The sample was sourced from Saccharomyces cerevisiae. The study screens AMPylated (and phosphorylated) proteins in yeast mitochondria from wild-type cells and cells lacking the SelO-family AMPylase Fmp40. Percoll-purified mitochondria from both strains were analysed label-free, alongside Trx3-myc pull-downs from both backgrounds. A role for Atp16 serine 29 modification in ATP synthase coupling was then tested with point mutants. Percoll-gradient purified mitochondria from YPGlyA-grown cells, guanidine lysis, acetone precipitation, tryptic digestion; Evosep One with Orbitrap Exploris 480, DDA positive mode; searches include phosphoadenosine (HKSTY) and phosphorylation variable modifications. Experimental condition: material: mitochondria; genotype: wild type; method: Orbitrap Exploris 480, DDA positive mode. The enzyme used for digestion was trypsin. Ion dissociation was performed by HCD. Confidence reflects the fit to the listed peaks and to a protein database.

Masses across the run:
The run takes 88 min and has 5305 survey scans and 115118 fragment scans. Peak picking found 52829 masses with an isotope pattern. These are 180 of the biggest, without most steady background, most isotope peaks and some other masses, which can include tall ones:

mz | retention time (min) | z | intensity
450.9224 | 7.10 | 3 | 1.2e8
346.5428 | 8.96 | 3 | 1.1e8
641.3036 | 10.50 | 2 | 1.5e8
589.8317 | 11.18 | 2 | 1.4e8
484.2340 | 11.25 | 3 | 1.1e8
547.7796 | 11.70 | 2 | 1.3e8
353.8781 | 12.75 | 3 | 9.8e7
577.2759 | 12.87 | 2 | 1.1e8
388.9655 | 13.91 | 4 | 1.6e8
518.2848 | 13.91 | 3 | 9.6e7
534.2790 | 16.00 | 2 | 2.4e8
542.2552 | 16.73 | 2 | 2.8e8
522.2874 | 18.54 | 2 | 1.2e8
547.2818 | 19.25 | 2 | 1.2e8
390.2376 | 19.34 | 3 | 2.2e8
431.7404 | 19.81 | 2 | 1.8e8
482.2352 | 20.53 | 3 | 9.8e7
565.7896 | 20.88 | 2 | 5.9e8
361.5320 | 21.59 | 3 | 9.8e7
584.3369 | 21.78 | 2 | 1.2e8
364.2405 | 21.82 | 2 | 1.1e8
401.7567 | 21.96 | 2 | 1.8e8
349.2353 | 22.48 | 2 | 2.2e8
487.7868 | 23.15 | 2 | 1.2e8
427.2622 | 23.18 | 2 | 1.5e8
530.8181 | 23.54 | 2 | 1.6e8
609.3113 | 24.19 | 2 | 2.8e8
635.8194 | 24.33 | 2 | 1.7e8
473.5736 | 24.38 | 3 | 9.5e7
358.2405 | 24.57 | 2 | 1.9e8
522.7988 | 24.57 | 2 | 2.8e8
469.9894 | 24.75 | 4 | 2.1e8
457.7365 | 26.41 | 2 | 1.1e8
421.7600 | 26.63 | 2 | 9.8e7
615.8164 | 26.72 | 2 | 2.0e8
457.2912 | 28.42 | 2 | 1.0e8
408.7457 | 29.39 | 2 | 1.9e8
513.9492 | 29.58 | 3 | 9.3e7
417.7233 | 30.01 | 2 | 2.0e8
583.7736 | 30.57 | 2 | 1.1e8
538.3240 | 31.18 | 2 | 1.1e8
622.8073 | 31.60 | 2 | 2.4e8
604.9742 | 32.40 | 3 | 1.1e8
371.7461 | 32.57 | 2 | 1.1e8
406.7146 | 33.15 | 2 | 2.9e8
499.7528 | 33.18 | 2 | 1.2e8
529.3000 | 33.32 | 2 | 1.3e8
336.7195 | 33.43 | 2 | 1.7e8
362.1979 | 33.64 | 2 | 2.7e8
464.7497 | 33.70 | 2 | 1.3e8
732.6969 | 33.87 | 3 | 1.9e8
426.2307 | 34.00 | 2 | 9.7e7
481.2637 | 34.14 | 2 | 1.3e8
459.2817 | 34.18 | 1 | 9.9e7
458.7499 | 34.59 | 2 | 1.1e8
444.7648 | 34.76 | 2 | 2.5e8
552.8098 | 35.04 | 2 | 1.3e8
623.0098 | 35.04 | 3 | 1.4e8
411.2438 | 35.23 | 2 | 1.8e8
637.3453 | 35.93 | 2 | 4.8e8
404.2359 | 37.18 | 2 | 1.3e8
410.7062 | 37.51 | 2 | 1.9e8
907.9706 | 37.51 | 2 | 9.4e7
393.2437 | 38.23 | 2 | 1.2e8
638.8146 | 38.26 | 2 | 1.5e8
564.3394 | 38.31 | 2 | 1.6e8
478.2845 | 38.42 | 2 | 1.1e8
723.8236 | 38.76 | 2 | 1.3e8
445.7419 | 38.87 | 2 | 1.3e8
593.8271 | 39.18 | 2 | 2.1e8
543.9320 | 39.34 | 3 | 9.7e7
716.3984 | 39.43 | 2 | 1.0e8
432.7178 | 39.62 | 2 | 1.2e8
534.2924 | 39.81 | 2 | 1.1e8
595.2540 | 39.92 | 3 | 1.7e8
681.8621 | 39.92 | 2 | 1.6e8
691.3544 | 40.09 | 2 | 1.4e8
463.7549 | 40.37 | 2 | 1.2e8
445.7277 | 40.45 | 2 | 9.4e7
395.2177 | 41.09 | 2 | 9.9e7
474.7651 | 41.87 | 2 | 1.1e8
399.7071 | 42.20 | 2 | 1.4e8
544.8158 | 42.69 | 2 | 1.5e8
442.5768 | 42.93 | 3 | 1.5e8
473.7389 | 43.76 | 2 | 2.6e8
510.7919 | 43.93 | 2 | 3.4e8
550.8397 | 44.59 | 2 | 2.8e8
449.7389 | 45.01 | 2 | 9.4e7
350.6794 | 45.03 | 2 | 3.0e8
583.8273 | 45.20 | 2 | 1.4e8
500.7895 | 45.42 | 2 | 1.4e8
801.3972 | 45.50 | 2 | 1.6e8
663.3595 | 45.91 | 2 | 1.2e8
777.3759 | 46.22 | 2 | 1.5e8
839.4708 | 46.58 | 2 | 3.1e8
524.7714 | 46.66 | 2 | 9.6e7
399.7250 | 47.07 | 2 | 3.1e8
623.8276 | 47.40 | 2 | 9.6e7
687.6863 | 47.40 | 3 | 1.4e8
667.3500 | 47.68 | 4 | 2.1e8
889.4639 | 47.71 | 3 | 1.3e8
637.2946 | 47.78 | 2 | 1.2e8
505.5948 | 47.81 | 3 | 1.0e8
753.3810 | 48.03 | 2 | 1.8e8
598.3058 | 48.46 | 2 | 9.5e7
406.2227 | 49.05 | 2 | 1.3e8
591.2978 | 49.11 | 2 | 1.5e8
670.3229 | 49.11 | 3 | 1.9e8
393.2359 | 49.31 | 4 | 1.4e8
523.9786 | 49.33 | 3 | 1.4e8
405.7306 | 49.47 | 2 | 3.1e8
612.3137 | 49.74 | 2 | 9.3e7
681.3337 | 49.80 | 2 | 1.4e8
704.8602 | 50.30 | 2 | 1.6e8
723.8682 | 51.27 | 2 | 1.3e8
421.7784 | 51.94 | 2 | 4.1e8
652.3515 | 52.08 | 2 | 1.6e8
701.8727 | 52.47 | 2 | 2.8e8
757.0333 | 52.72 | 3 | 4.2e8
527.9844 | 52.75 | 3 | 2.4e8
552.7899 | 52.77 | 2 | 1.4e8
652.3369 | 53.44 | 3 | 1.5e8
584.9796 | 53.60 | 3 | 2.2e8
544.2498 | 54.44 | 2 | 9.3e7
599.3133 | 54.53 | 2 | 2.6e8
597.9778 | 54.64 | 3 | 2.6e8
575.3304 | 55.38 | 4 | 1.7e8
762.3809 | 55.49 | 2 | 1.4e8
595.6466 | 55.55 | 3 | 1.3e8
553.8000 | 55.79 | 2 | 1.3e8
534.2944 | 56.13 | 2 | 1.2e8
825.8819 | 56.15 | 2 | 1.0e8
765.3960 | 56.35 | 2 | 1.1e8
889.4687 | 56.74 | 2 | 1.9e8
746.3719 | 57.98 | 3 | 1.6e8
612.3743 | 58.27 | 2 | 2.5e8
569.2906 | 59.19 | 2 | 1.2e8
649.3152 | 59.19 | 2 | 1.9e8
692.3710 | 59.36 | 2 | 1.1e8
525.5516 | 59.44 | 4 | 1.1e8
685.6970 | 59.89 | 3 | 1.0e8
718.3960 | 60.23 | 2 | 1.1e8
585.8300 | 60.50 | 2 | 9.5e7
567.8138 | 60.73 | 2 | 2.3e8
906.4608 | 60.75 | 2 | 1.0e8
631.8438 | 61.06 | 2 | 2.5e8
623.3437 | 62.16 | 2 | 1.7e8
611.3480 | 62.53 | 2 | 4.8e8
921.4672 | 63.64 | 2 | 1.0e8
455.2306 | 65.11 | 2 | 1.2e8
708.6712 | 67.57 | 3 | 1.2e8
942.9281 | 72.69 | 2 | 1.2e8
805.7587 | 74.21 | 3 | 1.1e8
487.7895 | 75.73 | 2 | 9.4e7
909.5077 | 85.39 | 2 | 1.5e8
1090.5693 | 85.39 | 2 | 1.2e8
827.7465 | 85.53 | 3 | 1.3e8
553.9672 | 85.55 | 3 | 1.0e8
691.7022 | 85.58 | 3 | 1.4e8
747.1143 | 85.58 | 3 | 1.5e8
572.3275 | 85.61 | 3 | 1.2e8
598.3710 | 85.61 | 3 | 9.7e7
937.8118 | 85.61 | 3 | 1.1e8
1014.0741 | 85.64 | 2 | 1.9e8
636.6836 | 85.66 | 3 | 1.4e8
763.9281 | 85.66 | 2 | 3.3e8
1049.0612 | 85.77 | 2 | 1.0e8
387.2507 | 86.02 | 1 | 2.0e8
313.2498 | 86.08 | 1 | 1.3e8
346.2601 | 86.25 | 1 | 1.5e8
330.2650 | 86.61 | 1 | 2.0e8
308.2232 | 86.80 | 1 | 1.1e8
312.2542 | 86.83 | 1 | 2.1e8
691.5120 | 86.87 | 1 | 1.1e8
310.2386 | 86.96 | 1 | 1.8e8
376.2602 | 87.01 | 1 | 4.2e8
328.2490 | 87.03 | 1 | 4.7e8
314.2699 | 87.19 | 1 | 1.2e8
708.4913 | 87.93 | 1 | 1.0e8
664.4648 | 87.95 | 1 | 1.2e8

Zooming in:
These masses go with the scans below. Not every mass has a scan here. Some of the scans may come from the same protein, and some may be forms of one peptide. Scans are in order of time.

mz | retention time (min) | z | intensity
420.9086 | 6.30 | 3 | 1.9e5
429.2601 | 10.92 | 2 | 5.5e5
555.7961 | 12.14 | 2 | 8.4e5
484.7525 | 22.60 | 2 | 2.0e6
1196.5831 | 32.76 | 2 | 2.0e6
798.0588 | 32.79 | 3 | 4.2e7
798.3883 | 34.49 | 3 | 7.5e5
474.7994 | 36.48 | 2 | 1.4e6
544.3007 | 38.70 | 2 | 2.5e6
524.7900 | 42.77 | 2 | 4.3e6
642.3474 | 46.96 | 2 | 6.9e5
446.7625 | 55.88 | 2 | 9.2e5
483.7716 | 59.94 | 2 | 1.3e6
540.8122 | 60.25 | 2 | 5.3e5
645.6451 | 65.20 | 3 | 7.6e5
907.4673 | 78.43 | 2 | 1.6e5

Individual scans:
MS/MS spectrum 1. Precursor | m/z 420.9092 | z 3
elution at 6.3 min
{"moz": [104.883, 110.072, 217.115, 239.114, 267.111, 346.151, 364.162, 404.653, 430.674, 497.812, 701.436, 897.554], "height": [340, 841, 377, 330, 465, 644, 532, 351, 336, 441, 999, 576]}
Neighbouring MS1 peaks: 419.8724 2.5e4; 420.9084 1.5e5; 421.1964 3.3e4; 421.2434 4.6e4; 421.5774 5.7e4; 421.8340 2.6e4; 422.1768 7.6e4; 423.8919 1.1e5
Fragment ions: 701.436 y6 | 897.554 y8 +PV | 497.812 y9²⁺ +P | 267.111 b2 +HE | 364.162 b3 +P | 346.151 b3-H2O | 239.114 a2 | 110.072 imm(H)
Peptide: HEPPVTSRPIK
Probability: 90%
Source protein: tRNA pseudouridine(32) synthase, mitochondrial (PUS9, Q12069)

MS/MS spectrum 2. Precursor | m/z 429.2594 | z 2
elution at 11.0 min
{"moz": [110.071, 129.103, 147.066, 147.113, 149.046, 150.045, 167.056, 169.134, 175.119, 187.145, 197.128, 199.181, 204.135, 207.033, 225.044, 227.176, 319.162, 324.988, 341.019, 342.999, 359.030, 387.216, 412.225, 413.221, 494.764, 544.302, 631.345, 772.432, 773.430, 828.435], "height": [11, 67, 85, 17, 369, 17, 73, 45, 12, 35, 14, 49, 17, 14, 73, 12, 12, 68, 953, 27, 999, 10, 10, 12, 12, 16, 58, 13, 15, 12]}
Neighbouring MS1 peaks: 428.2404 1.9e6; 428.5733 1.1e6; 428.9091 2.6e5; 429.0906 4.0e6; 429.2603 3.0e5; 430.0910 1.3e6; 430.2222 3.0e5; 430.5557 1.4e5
Fragment ions: 147.113 y1 +K | 544.302 y6 | 631.345 y7 +S | 227.176 b2 +LI | 129.103 y1-H2O | 199.181 a2
Peptide: LISGPTAAK
Probability: 90%
Source protein: MIOREX complex component 12 (MRX12, P47084)

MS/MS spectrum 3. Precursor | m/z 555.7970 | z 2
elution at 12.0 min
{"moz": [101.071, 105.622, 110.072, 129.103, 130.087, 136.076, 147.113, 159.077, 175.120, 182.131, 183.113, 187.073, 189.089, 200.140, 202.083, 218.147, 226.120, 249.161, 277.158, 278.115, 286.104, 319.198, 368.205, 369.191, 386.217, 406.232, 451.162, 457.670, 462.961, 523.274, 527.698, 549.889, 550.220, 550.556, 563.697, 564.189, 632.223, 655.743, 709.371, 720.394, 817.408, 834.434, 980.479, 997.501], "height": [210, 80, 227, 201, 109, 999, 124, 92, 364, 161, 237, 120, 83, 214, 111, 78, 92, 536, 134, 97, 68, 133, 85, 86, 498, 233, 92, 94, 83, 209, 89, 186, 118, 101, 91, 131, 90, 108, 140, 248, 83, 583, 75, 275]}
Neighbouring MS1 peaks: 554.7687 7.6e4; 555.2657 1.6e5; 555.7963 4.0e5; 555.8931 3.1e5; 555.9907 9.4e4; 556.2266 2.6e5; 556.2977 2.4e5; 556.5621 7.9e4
Fragment ions: 147.113 y1 +K | 218.147 y2 +A | 319.198 y3 +T | 406.232 y4 +S | 720.394 y7 +SNI | 834.434 y8 +N | 997.501 y9 +Y | 277.158 b2 +IY | 129.103 y1-H2O | 130.087 y1-NH3 | 200.140 y2-H2O | 817.408 y8-NH3 | 980.479 y9-NH3 | 249.161 a2 | 189.089 internal ST | 202.083 internal NS | 278.115 internal YN | 136.076 imm(Y)
Peptide: IYNSNISTAK
Probability: 99%
Source protein: MIOREX complex component 12 (MRX12, P47084)

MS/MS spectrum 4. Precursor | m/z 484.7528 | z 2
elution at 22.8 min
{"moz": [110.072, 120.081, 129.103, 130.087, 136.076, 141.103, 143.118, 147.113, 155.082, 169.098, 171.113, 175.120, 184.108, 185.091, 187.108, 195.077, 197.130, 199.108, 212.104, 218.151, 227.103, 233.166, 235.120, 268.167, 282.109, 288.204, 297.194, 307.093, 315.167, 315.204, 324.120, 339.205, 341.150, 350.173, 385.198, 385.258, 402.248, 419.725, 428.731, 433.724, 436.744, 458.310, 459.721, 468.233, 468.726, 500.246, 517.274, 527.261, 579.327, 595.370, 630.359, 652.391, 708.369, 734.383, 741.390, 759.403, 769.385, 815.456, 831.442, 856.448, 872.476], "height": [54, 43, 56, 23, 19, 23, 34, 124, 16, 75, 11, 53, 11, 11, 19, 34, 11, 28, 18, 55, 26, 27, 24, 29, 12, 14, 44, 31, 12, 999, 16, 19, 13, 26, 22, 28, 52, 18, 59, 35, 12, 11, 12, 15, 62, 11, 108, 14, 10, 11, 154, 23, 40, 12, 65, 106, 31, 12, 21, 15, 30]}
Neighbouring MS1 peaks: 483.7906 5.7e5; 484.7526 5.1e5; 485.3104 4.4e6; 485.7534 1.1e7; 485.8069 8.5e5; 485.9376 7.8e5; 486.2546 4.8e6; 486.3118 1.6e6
Fragment ions: 175.120 y1 +R | 288.204 y2 +I | 385.258 y3 +P | 734.383 y6 +SFD | 831.442 y7 +P | 235.120 b2 +HP | 341.150 b6²⁺ | 110.072 imm(H) | 120.081 imm(F)
Peptide: HPSFDPIR
Probability: 90%
Source protein: MIOREX complex component 12 (MRX12, P47084)
Probably co-isolated: NPEIDNLR, charge 2, m/z 485.75; its peaks: 212.104 b2 | 402.248 y3 | 517.274 y4 | 630.359 y5 | 759.403 y6

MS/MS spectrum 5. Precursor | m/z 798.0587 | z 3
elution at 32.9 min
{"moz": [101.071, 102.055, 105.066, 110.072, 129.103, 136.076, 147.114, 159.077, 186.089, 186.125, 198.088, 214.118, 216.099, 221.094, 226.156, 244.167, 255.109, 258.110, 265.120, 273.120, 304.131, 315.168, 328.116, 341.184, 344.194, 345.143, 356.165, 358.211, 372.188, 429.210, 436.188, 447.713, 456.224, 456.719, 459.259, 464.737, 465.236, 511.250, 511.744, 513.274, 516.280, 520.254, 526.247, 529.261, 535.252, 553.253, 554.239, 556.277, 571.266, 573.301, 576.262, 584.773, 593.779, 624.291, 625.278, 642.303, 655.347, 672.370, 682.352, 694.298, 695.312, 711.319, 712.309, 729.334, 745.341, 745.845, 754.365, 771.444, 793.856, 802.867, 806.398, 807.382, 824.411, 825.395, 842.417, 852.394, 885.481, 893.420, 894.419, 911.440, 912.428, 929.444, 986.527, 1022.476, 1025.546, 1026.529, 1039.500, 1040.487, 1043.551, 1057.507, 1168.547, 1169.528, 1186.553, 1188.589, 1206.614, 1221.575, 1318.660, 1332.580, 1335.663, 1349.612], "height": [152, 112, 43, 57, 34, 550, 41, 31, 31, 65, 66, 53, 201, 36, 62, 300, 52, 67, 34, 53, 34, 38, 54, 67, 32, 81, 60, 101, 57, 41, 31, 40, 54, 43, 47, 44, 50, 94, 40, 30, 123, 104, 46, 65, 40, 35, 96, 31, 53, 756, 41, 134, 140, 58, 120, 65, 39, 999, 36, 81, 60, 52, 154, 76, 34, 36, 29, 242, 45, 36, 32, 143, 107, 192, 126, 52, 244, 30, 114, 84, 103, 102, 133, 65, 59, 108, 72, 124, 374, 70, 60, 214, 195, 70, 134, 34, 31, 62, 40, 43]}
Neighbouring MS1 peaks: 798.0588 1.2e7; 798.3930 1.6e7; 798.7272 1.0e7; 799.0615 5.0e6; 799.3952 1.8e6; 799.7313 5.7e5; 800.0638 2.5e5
Fragment ions: 147.114 y1 +K | 244.167 y2 +P | 358.211 y3 +N | 459.259 y4 +T | 516.280 y5 +G | 573.301 y6 +G | 672.370 y7 +V | 771.444 y8 +V | 885.481 y9 +N | 986.527 y10 +T | 1043.551 y11 +G | 1206.614 y12 +Y | 1335.663 y13 +E | 186.089 b2 +QG | 571.266 b5 +TFH | 642.303 b6 +A | 729.334 b7 +S | 842.417 b8 +I | 929.444 b9 +S | 465.236 b9²⁺ | 1057.507 b10 +Q | 529.261 b10²⁺ | 1186.553 b11 +E | 593.779 b11²⁺ | 1349.612 b12 +Y | 129.103 y1-H2O | 226.156 y2-H2O | 341.184 y3-NH3 | 556.277 y6-NH3 | 655.347 y7-NH3 | 1025.546 y11-H2O | 1026.529 y11-NH3 | 513.274 y11-H2O²⁺ | 1188.589 y12-H2O | 553.253 b5-H2O | 554.239 b5-NH3 | 624.291 b6-H2O | 625.278 b6-NH3 | 711.319 b7-H2O | 712.309 b7-NH3 | 356.165 b7-H2O²⁺ | 824.411 b8-H2O | 825.395 b8-NH3 | 912.428 b9-NH3 | 456.224 b9-H2O²⁺ | 456.719 b9-NH3²⁺ | 1039.500 b10-H2O | 1040.487 b10-NH3 | 520.254 b10-H2O²⁺ | 1168.547 b11-H2O | 1169.528 b11-NH3 | 584.773 b11-H2O²⁺ | 1332.580 b12-NH3 | 695.312 b13-NH3²⁺ | 745.341 b14-H2O²⁺ | 745.845 b14-NH3²⁺ | 802.867 b15-NH3²⁺ | 852.394 b16-NH3²⁺ | 101.071 a1 | 159.077 internal GT | 186.125 internal NV-CO | 198.088 internal SQ-H2O | 214.118 internal NV | 216.099 internal SQ | 221.094 internal YG | 255.109 internal GTN-H2O | 258.110 internal QE | 273.120 internal GTN | 315.168 internal TNV | 345.143 internal SQE | 372.188 internal GTNV | 102.055 imm(E) | 110.072 imm(H) | 136.076 imm(Y)
Peptide: QGTFHASISQEYGTNVVGGTNPK
Probability: 99%
Source protein: Succinate--CoA ligase [ADP-forming] subunit alpha, mitochondrial (LSC1, P53598)

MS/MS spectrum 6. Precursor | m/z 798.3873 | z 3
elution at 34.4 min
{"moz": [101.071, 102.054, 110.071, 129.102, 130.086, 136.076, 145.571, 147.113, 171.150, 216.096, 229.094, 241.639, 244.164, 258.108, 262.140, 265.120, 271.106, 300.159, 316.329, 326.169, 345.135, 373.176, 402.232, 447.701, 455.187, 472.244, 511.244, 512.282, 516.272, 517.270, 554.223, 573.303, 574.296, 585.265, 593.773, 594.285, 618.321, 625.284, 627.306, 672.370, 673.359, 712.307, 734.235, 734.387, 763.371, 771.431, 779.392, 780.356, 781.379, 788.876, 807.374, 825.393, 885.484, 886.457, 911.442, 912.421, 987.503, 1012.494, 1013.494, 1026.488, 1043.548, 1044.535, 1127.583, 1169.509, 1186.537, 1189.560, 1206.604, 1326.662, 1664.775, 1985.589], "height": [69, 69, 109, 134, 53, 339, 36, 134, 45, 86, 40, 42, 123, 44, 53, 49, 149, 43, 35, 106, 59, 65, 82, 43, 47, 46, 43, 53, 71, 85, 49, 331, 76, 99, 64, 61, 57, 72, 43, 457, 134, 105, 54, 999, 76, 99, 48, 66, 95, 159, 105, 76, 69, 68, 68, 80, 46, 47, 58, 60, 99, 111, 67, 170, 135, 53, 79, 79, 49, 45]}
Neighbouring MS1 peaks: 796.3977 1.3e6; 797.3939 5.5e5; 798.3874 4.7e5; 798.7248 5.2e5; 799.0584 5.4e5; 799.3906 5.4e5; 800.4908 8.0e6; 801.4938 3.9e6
Against scan 5, this peptide measures about 0.99 Da heavier. Shared peaks include that scan's b11, b11²⁺, y1, y2, y5, y6, y7 and y8. Shifted by that mass: that scan's y9 to 886.457, y10 to 987.503, y11 to 1044.535.
Fragment ions: 147.113 y1 +K | 244.164 y2 +P | 516.272 y5 +GTN | 573.303 y6 +G | 672.370 y7 +V | 771.431 y8 +V | 886.457 y9 +N(+0.98) | 987.503 y10 +T | 1044.535 y11 +G | 1664.775 y16 | 1186.537 b11 | 593.773 b11²⁺ | 129.102 y1-H2O | 130.086 y1-NH3 | 1189.560 y12-H2O | 554.223 b5-NH3 | 712.307 b7-NH3 | 825.393 b8-NH3 | 911.442 b9-H2O | 912.421 b9-NH3 | 1169.509 b11-NH3 | 585.265 b11-NH3²⁺ | 101.071 a1 | 216.096 internal SQ | 258.108 internal QE | 102.054 imm(E) | 110.071 imm(H) | 136.076 imm(Y)
Peptide: QGTFHASISQEYGTN(+0.98)VVGGTNPK
Probability: 85%
Could also be: another sequence or form, probability 15%
Source protein: Succinate--CoA ligase [ADP-forming] subunit alpha, mitochondrial (LSC1, P53598)

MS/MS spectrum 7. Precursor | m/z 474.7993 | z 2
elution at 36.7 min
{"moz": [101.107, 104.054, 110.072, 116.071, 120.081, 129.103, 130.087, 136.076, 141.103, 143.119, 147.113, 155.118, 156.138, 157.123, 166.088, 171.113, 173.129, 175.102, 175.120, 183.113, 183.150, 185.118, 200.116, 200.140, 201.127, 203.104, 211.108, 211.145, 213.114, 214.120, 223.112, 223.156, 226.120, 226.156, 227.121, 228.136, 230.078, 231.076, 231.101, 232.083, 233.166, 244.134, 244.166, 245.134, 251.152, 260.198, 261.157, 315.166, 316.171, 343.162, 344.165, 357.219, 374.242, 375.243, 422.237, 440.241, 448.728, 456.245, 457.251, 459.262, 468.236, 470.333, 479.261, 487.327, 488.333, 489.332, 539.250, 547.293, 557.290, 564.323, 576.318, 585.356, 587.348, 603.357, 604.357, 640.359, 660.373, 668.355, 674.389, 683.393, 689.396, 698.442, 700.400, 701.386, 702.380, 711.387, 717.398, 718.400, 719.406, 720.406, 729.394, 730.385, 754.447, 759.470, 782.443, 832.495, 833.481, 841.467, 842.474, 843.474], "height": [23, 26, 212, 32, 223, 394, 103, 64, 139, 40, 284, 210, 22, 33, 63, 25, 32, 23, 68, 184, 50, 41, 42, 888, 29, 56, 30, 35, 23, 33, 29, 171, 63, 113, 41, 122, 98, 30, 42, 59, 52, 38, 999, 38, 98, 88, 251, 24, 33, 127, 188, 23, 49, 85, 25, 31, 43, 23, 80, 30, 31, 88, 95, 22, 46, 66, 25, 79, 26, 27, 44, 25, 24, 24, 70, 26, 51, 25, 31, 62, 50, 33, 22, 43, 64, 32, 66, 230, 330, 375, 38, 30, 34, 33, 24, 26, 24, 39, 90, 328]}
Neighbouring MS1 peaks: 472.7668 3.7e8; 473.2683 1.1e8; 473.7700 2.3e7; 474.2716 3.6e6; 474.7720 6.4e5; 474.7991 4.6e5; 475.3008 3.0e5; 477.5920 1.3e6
Fragment ions: 147.113 y1 +K | 260.198 y2 +L | 470.333 y4 +PI | 585.356 y5 +D | 698.442 y6 +L | 251.152 b2 +HI | 479.261 b4 +LD | 576.318 b5 +P | 689.396 b6 +I | 129.103 y1-H2O | 130.087 y1-NH3 | 223.156 a2 | 101.107 imm(K) | 110.072 imm(H)
Peptide: HILDPILK
Probability: 90%
Source protein: Cruciform cutting endonuclease 1, mitochondrial (CCE1, Q03702)

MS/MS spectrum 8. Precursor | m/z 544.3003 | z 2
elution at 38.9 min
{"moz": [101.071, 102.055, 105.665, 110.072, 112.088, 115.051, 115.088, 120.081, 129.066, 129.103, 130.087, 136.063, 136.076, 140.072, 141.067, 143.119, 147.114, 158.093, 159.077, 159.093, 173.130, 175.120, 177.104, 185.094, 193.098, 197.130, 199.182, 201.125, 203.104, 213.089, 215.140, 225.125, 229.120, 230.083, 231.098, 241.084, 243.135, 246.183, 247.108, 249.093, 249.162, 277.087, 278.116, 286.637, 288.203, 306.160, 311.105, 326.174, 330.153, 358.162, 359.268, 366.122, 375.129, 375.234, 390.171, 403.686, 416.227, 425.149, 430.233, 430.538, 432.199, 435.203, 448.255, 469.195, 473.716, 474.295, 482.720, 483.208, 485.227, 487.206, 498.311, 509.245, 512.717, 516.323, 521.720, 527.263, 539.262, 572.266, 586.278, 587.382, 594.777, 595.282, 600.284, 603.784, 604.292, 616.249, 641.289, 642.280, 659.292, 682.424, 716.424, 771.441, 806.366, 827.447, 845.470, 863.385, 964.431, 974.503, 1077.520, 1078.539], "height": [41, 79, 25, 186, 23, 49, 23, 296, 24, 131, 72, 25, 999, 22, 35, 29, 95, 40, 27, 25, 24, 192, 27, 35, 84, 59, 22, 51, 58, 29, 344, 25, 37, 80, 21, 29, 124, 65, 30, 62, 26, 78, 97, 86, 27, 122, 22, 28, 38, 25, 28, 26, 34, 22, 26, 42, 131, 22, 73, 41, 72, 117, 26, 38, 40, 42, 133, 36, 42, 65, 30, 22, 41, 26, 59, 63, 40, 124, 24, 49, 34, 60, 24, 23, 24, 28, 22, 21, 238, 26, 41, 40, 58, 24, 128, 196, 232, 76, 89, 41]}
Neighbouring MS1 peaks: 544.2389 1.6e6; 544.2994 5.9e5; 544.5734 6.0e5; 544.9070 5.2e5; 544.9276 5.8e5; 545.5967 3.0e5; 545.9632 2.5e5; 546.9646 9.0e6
Fragment ions: 147.114 y1 +K | 246.183 y2 +V | 359.268 y3 +I | 474.295 y4 +D | 587.382 y5 +I | 716.424 y6 +E | 845.470 y7 +E | 974.503 y8 +E | 243.135 b2 +LE | 129.103 y1-H2O | 130.087 y1-NH3 | 827.447 y7-H2O | 225.125 b2-H2O | 483.208 b4-H2O | 215.140 a2 | 102.055 imm(E)
Peptide: LEEEIDIVK
Probability: 99%
Source protein: MIOREX complex component 12 (MRX12, P47084)
Probably co-isolated: GGYM(+15.99)ELTGFSHEMR, charge 3, m/z 544.24; its peaks: 115.051 b2 | 175.120 y1 | 278.116 b3 | 306.160 y2 | 425.149 b4 | 435.203 y3 | 572.266 y4 | 806.366 y6 | 863.385 y7 | 1077.520 y9

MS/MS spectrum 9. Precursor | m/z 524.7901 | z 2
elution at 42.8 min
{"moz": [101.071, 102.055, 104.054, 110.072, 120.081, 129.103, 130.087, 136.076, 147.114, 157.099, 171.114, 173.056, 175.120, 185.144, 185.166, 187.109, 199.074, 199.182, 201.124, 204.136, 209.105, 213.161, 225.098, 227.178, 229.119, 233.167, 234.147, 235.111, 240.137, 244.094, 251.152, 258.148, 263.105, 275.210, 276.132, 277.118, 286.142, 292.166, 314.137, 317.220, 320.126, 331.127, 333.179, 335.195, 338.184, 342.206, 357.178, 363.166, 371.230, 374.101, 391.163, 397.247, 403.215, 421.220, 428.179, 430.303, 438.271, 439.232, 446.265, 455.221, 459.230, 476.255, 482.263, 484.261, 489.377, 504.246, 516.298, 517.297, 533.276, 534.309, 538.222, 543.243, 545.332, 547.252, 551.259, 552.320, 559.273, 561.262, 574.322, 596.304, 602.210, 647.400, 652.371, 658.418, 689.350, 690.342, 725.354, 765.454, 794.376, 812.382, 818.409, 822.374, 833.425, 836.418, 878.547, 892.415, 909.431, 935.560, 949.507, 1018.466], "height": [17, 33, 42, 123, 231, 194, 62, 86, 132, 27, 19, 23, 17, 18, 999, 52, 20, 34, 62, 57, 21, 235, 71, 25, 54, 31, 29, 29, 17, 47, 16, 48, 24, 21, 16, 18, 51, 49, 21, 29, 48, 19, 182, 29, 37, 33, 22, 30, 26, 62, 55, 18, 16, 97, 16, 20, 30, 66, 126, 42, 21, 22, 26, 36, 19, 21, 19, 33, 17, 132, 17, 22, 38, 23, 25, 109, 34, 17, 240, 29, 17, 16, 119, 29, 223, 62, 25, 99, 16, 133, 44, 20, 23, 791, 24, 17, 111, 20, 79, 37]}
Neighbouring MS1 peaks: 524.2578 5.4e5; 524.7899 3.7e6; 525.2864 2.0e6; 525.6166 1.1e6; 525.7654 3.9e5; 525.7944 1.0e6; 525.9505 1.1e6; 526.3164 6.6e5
Fragment ions: 147.114 y1 +K | 333.179 y3 +GE | 446.265 y4 +L | 517.297 y5 +A | 574.322 y6 +G | 689.350 y7 +D | 836.418 y8 +F | 949.507 y9 +I | 213.161 b2 +VI | 129.103 y1-H2O | 130.087 y1-NH3 | 258.148 y2-H2O | 818.409 y8-H2O | 185.166 a2 | 171.114 internal LG | 173.056 internal DG | 235.111 internal FD-CO | 244.094 internal DGA | 263.105 internal FD | 320.126 internal FDG | 357.178 internal DGAL | 391.163 internal FDGA | 102.055 imm(E) | 120.081 imm(F)
Peptide: VIFDGALGEK
Probability: 99%
Source protein: MIOREX complex component 12 (MRX12, P47084)

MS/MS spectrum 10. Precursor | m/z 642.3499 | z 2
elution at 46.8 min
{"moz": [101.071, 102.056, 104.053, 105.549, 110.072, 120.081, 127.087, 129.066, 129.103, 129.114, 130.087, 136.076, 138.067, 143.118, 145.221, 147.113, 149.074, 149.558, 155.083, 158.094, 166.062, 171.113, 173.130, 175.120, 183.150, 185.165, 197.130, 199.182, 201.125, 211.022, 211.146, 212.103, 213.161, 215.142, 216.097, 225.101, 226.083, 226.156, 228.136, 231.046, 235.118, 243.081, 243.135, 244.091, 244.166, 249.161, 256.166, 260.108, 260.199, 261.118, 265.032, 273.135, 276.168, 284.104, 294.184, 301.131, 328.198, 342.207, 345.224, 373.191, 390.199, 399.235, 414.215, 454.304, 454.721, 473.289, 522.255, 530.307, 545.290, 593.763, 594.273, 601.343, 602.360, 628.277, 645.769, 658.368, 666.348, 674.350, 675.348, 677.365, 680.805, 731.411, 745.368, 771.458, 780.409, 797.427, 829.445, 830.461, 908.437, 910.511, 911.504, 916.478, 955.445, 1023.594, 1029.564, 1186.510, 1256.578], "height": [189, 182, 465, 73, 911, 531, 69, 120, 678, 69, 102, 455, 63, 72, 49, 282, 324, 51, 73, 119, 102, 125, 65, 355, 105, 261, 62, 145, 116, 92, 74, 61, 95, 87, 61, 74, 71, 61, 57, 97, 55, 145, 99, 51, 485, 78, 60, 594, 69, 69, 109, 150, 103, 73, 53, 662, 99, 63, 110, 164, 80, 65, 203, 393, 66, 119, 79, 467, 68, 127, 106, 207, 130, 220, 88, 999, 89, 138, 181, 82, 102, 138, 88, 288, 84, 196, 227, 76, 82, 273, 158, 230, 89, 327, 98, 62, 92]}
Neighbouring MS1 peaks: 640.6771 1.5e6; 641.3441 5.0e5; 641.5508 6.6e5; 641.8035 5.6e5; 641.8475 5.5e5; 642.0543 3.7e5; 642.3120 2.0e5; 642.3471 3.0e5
Fragment ions: 147.113 y1 +K | 244.166 y2 +P | 454.304 y4 +PL | 797.427 y7 +NND | 910.511 y8 +L | 1023.594 y9 +L | 260.108 b2 +MQ | 373.191 b3 +L | 129.103 y1-H2O | 130.087 y1-NH3 | 226.156 y2-H2O | 276.168 y5-H2O²⁺ | 666.348 y6-NH3 | 243.081 b2-NH3 | 908.437 b8-H2O | 101.071 imm(Q) | 104.053 imm(M)
Peptide: MQLLNNDPLPK isolated at M+1
Probability: 99%
Source protein: Cruciform cutting endonuclease 1, mitochondrial (CCE1, Q03702)

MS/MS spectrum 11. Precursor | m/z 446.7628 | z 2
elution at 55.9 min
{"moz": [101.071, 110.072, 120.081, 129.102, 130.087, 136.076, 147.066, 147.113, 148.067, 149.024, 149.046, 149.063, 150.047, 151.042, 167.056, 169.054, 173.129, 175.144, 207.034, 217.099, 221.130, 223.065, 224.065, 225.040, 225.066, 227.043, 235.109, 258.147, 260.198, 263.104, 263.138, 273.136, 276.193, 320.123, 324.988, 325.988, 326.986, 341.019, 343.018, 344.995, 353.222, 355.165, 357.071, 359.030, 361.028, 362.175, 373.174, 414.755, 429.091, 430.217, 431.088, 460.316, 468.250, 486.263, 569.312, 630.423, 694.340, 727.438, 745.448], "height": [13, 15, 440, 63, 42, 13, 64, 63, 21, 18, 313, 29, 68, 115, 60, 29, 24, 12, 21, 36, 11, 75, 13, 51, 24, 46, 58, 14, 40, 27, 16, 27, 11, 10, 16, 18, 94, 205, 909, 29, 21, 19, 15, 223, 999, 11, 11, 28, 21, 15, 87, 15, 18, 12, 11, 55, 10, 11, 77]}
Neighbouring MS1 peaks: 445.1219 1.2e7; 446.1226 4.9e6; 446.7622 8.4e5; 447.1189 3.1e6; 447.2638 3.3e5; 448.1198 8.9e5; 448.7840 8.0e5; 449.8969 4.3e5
Fragment ions: 147.113 y1 +K | 260.198 y2 +L | 258.147 b2 +KE | 486.263 b4 +VE | 129.102 y1-H2O | 130.087 y1-NH3 | 468.250 b4-H2O | 120.081 imm(F)
Peptide: KEVEFLK
Probability: 35%
Could also be: another sequence or form, probability 65%
Source protein: Uncharacterized protein YDL129W (YDL129W, Q07555), if the peptide is right

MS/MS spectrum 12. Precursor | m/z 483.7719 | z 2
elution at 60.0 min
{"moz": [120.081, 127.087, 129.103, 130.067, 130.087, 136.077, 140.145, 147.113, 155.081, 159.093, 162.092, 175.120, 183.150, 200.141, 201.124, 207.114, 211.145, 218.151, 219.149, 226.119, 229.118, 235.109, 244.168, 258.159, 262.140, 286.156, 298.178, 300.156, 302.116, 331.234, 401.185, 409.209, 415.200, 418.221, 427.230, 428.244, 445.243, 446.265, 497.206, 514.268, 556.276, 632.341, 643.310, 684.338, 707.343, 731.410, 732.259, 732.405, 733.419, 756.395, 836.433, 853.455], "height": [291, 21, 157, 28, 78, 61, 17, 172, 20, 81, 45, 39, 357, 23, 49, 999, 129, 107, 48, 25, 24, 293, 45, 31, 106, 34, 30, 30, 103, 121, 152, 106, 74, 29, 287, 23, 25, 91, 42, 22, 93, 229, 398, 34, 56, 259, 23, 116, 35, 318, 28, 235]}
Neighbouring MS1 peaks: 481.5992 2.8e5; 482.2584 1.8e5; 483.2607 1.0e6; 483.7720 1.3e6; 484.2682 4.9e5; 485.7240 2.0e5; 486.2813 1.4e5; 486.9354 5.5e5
Fragment ions: 147.113 y1 +K | 262.140 y2 +D | 409.209 y3 +F | 556.276 y4 +F | 643.310 y5 +S | 756.395 y6 +L | 853.455 y7 +P | 427.230 y7²⁺ | 211.145 b2 +IP | 129.103 y1-H2O | 130.087 y1-NH3 | 418.221 y7-H2O²⁺ | 183.150 a2 | 201.124 internal LS | 298.178 internal PLS | 445.243 internal PLSF | 497.206 internal SFFD | 707.343 internal PLSFFD | 120.081 imm(F)
Peptide: IPLSFFDK
Probability: 99%
Source protein: MIOREX complex component 12 (MRX12, P47084)
Probably co-isolated: SFVWDLAK, charge 2, m/z 483.26; its peaks: 218.151 y2 | 235.109 b2 | 331.234 y3 | 446.265 y4 | 632.341 y5 | 731.410 y6

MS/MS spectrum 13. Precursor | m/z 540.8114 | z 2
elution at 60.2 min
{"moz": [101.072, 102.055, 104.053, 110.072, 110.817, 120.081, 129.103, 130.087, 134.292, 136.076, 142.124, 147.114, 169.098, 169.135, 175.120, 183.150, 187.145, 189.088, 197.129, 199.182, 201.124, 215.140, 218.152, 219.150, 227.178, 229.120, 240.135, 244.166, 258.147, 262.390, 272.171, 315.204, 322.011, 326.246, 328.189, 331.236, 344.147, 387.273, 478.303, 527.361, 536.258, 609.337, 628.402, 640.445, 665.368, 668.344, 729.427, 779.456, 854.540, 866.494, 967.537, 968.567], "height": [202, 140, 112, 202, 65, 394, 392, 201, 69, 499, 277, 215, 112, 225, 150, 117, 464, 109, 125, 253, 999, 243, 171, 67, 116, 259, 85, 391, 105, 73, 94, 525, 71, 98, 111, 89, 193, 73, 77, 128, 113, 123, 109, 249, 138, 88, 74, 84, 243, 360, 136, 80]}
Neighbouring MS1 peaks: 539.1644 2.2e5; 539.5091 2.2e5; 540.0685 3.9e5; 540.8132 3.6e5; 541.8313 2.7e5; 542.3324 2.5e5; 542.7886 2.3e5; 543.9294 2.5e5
Fragment ions: 147.114 y1 +K | 218.152 y2 +A | 331.236 y3 +L | 478.303 y4 +F | 609.337 y5 +M | 779.456 y7 +GL | 866.494 y8 +S | 967.537 y9 +T | 215.140 b2 +LT | 129.103 y1-H2O | 130.087 y1-NH3 | 201.124 y2-NH3 | 197.129 b2-H2O | 187.145 a2 | 240.135 internal SGL-H2O | 258.147 internal SGL | 104.053 imm(M) | 120.081 imm(F)
Peptide: LTSGLMFLAK
Probability: 99%
Source protein: tRNA pseudouridine(32) synthase, mitochondrial (PUS9, Q12069)

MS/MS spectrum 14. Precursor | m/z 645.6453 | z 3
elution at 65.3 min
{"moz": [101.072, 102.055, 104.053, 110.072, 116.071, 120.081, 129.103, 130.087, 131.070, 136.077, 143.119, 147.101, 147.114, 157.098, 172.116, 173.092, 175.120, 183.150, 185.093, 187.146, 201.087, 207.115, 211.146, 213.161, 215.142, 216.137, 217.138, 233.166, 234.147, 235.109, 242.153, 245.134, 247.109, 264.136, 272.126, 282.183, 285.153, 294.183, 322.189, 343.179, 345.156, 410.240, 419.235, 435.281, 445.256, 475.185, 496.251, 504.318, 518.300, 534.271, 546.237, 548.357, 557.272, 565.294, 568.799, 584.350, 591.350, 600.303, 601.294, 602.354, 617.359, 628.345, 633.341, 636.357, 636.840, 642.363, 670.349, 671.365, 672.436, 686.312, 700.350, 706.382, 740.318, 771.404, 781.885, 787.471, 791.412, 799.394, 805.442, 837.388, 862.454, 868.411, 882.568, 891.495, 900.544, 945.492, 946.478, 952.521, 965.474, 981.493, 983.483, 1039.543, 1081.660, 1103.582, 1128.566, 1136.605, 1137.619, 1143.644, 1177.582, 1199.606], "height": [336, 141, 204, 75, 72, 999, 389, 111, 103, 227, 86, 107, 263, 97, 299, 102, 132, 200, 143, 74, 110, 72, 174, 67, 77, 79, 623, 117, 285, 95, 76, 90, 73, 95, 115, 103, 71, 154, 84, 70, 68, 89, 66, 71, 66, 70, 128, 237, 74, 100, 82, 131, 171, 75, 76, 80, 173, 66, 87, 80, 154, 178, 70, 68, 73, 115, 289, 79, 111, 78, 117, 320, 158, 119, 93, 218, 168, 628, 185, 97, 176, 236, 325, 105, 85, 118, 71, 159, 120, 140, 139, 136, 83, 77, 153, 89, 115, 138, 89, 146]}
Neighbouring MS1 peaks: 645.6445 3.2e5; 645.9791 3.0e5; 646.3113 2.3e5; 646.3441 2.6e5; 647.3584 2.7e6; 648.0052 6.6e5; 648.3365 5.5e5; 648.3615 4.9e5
Fragment ions: 147.114 y1 +K | 234.147 y2 +S | 496.251 y4 +FD | 740.318 y6 +ED | 868.411 y7 +K | 981.493 y8 +I | 1128.566 y9 +F | 1199.606 y10 +A | 600.303 y10²⁺ | 700.350 y12²⁺ +AE | 781.885 y13²⁺ +Y | 245.134 b2 +ML | 129.103 y1-H2O | 130.087 y1-NH3 | 216.137 y2-H2O | 837.388 y14-NH3²⁺ | 217.138 a2 | 272.126 internal AEA | 518.300 internal FIKE | 101.072 imm(Q) | 102.055 imm(E) | 104.053 imm(M) | 120.081 imm(F) | 136.077 imm(Y)
Peptide: MLQYAEAFIKEDFDSK
Probability: 99%
Source protein: MIOREX complex component 12 (MRX12, P47084)

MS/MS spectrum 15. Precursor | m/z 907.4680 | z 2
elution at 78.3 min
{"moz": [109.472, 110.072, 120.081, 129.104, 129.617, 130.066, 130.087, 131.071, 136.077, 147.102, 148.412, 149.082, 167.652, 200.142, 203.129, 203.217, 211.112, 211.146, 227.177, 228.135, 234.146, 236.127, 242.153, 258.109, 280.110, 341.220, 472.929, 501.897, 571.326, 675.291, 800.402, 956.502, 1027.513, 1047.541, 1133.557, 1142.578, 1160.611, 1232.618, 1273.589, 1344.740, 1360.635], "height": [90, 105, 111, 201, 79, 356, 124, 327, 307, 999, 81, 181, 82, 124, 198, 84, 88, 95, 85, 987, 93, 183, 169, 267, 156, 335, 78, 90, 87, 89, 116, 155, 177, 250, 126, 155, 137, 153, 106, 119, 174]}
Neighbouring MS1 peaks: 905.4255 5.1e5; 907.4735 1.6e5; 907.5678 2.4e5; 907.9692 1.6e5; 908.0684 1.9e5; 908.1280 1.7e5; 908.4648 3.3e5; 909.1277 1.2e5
Fragment ions: 234.146 y2 +SK | 800.402 y7 | 956.502 y9 +GV | 1027.513 y10 +A | 1273.589 y12 +MD | 1360.635 y13 +S | 228.135 b2 +IN | 341.220 b3 +I | 129.104 y1-H2O | 130.087 y1-NH3 | 211.112 b2-NH3 | 200.142 a2 | 120.081 imm(F)
Peptide: INILSMDAGVSNFAFSK
Probability: 99%
Source protein: Cruciform cutting endonuclease 1, mitochondrial (CCE1, Q03702)

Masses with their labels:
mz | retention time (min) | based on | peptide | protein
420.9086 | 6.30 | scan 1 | HEPPVTSRPIK | PUS9
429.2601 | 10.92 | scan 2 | LISGPTAAK | MRX12
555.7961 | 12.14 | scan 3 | IYNSNISTAK | MRX12
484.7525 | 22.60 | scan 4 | HPSFDPIR | MRX12
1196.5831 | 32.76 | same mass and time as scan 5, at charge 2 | QGTFHASISQEYGTNVVGGTNPK | LSC1
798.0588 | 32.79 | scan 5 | QGTFHASISQEYGTNVVGGTNPK | LSC1
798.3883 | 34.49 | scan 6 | QGTFHASISQEYGTN(+0.98)VVGGTNPK | LSC1
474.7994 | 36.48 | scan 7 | HILDPILK | CCE1
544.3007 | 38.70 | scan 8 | LEEEIDIVK | MRX12
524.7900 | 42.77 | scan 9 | VIFDGALGEK | MRX12
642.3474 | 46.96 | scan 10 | MQLLNNDPLPK isolated at M+1 | CCE1
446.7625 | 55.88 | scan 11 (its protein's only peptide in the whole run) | KEVEFLK (only a guess) | YDL129W, if the peptide is right (rests on one peptide)
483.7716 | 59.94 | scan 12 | IPLSFFDK | MRX12
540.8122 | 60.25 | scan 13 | LTSGLMFLAK | PUS9
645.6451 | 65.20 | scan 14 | MLQYAEAFIKEDFDSK | MRX12
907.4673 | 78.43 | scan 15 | INILSMDAGVSNFAFSK | CCE1

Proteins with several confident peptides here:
- Scans 1 and 13: 2 peptides of tRNA pseudouridine(32) synthase, mitochondrial (PUS9, Q12069). These scans cover residues 179-189 and 240-249 of its 462 residues.
- Scans 2, 3, 4, 8, 9, 12 and 14: 7 peptides of MIOREX complex component 12 (MRX12, P47084). These scans cover residues 35-42, 218-225, 280-288, 386-401, 425-434 and 468-486 of its 519 residues.
- Scans 7, 10 and 15: 3 peptides of Cruciform cutting endonuclease 1, mitochondrial (CCE1, Q03702). These scans cover residues 67-94 and 156-163 of its 353 residues.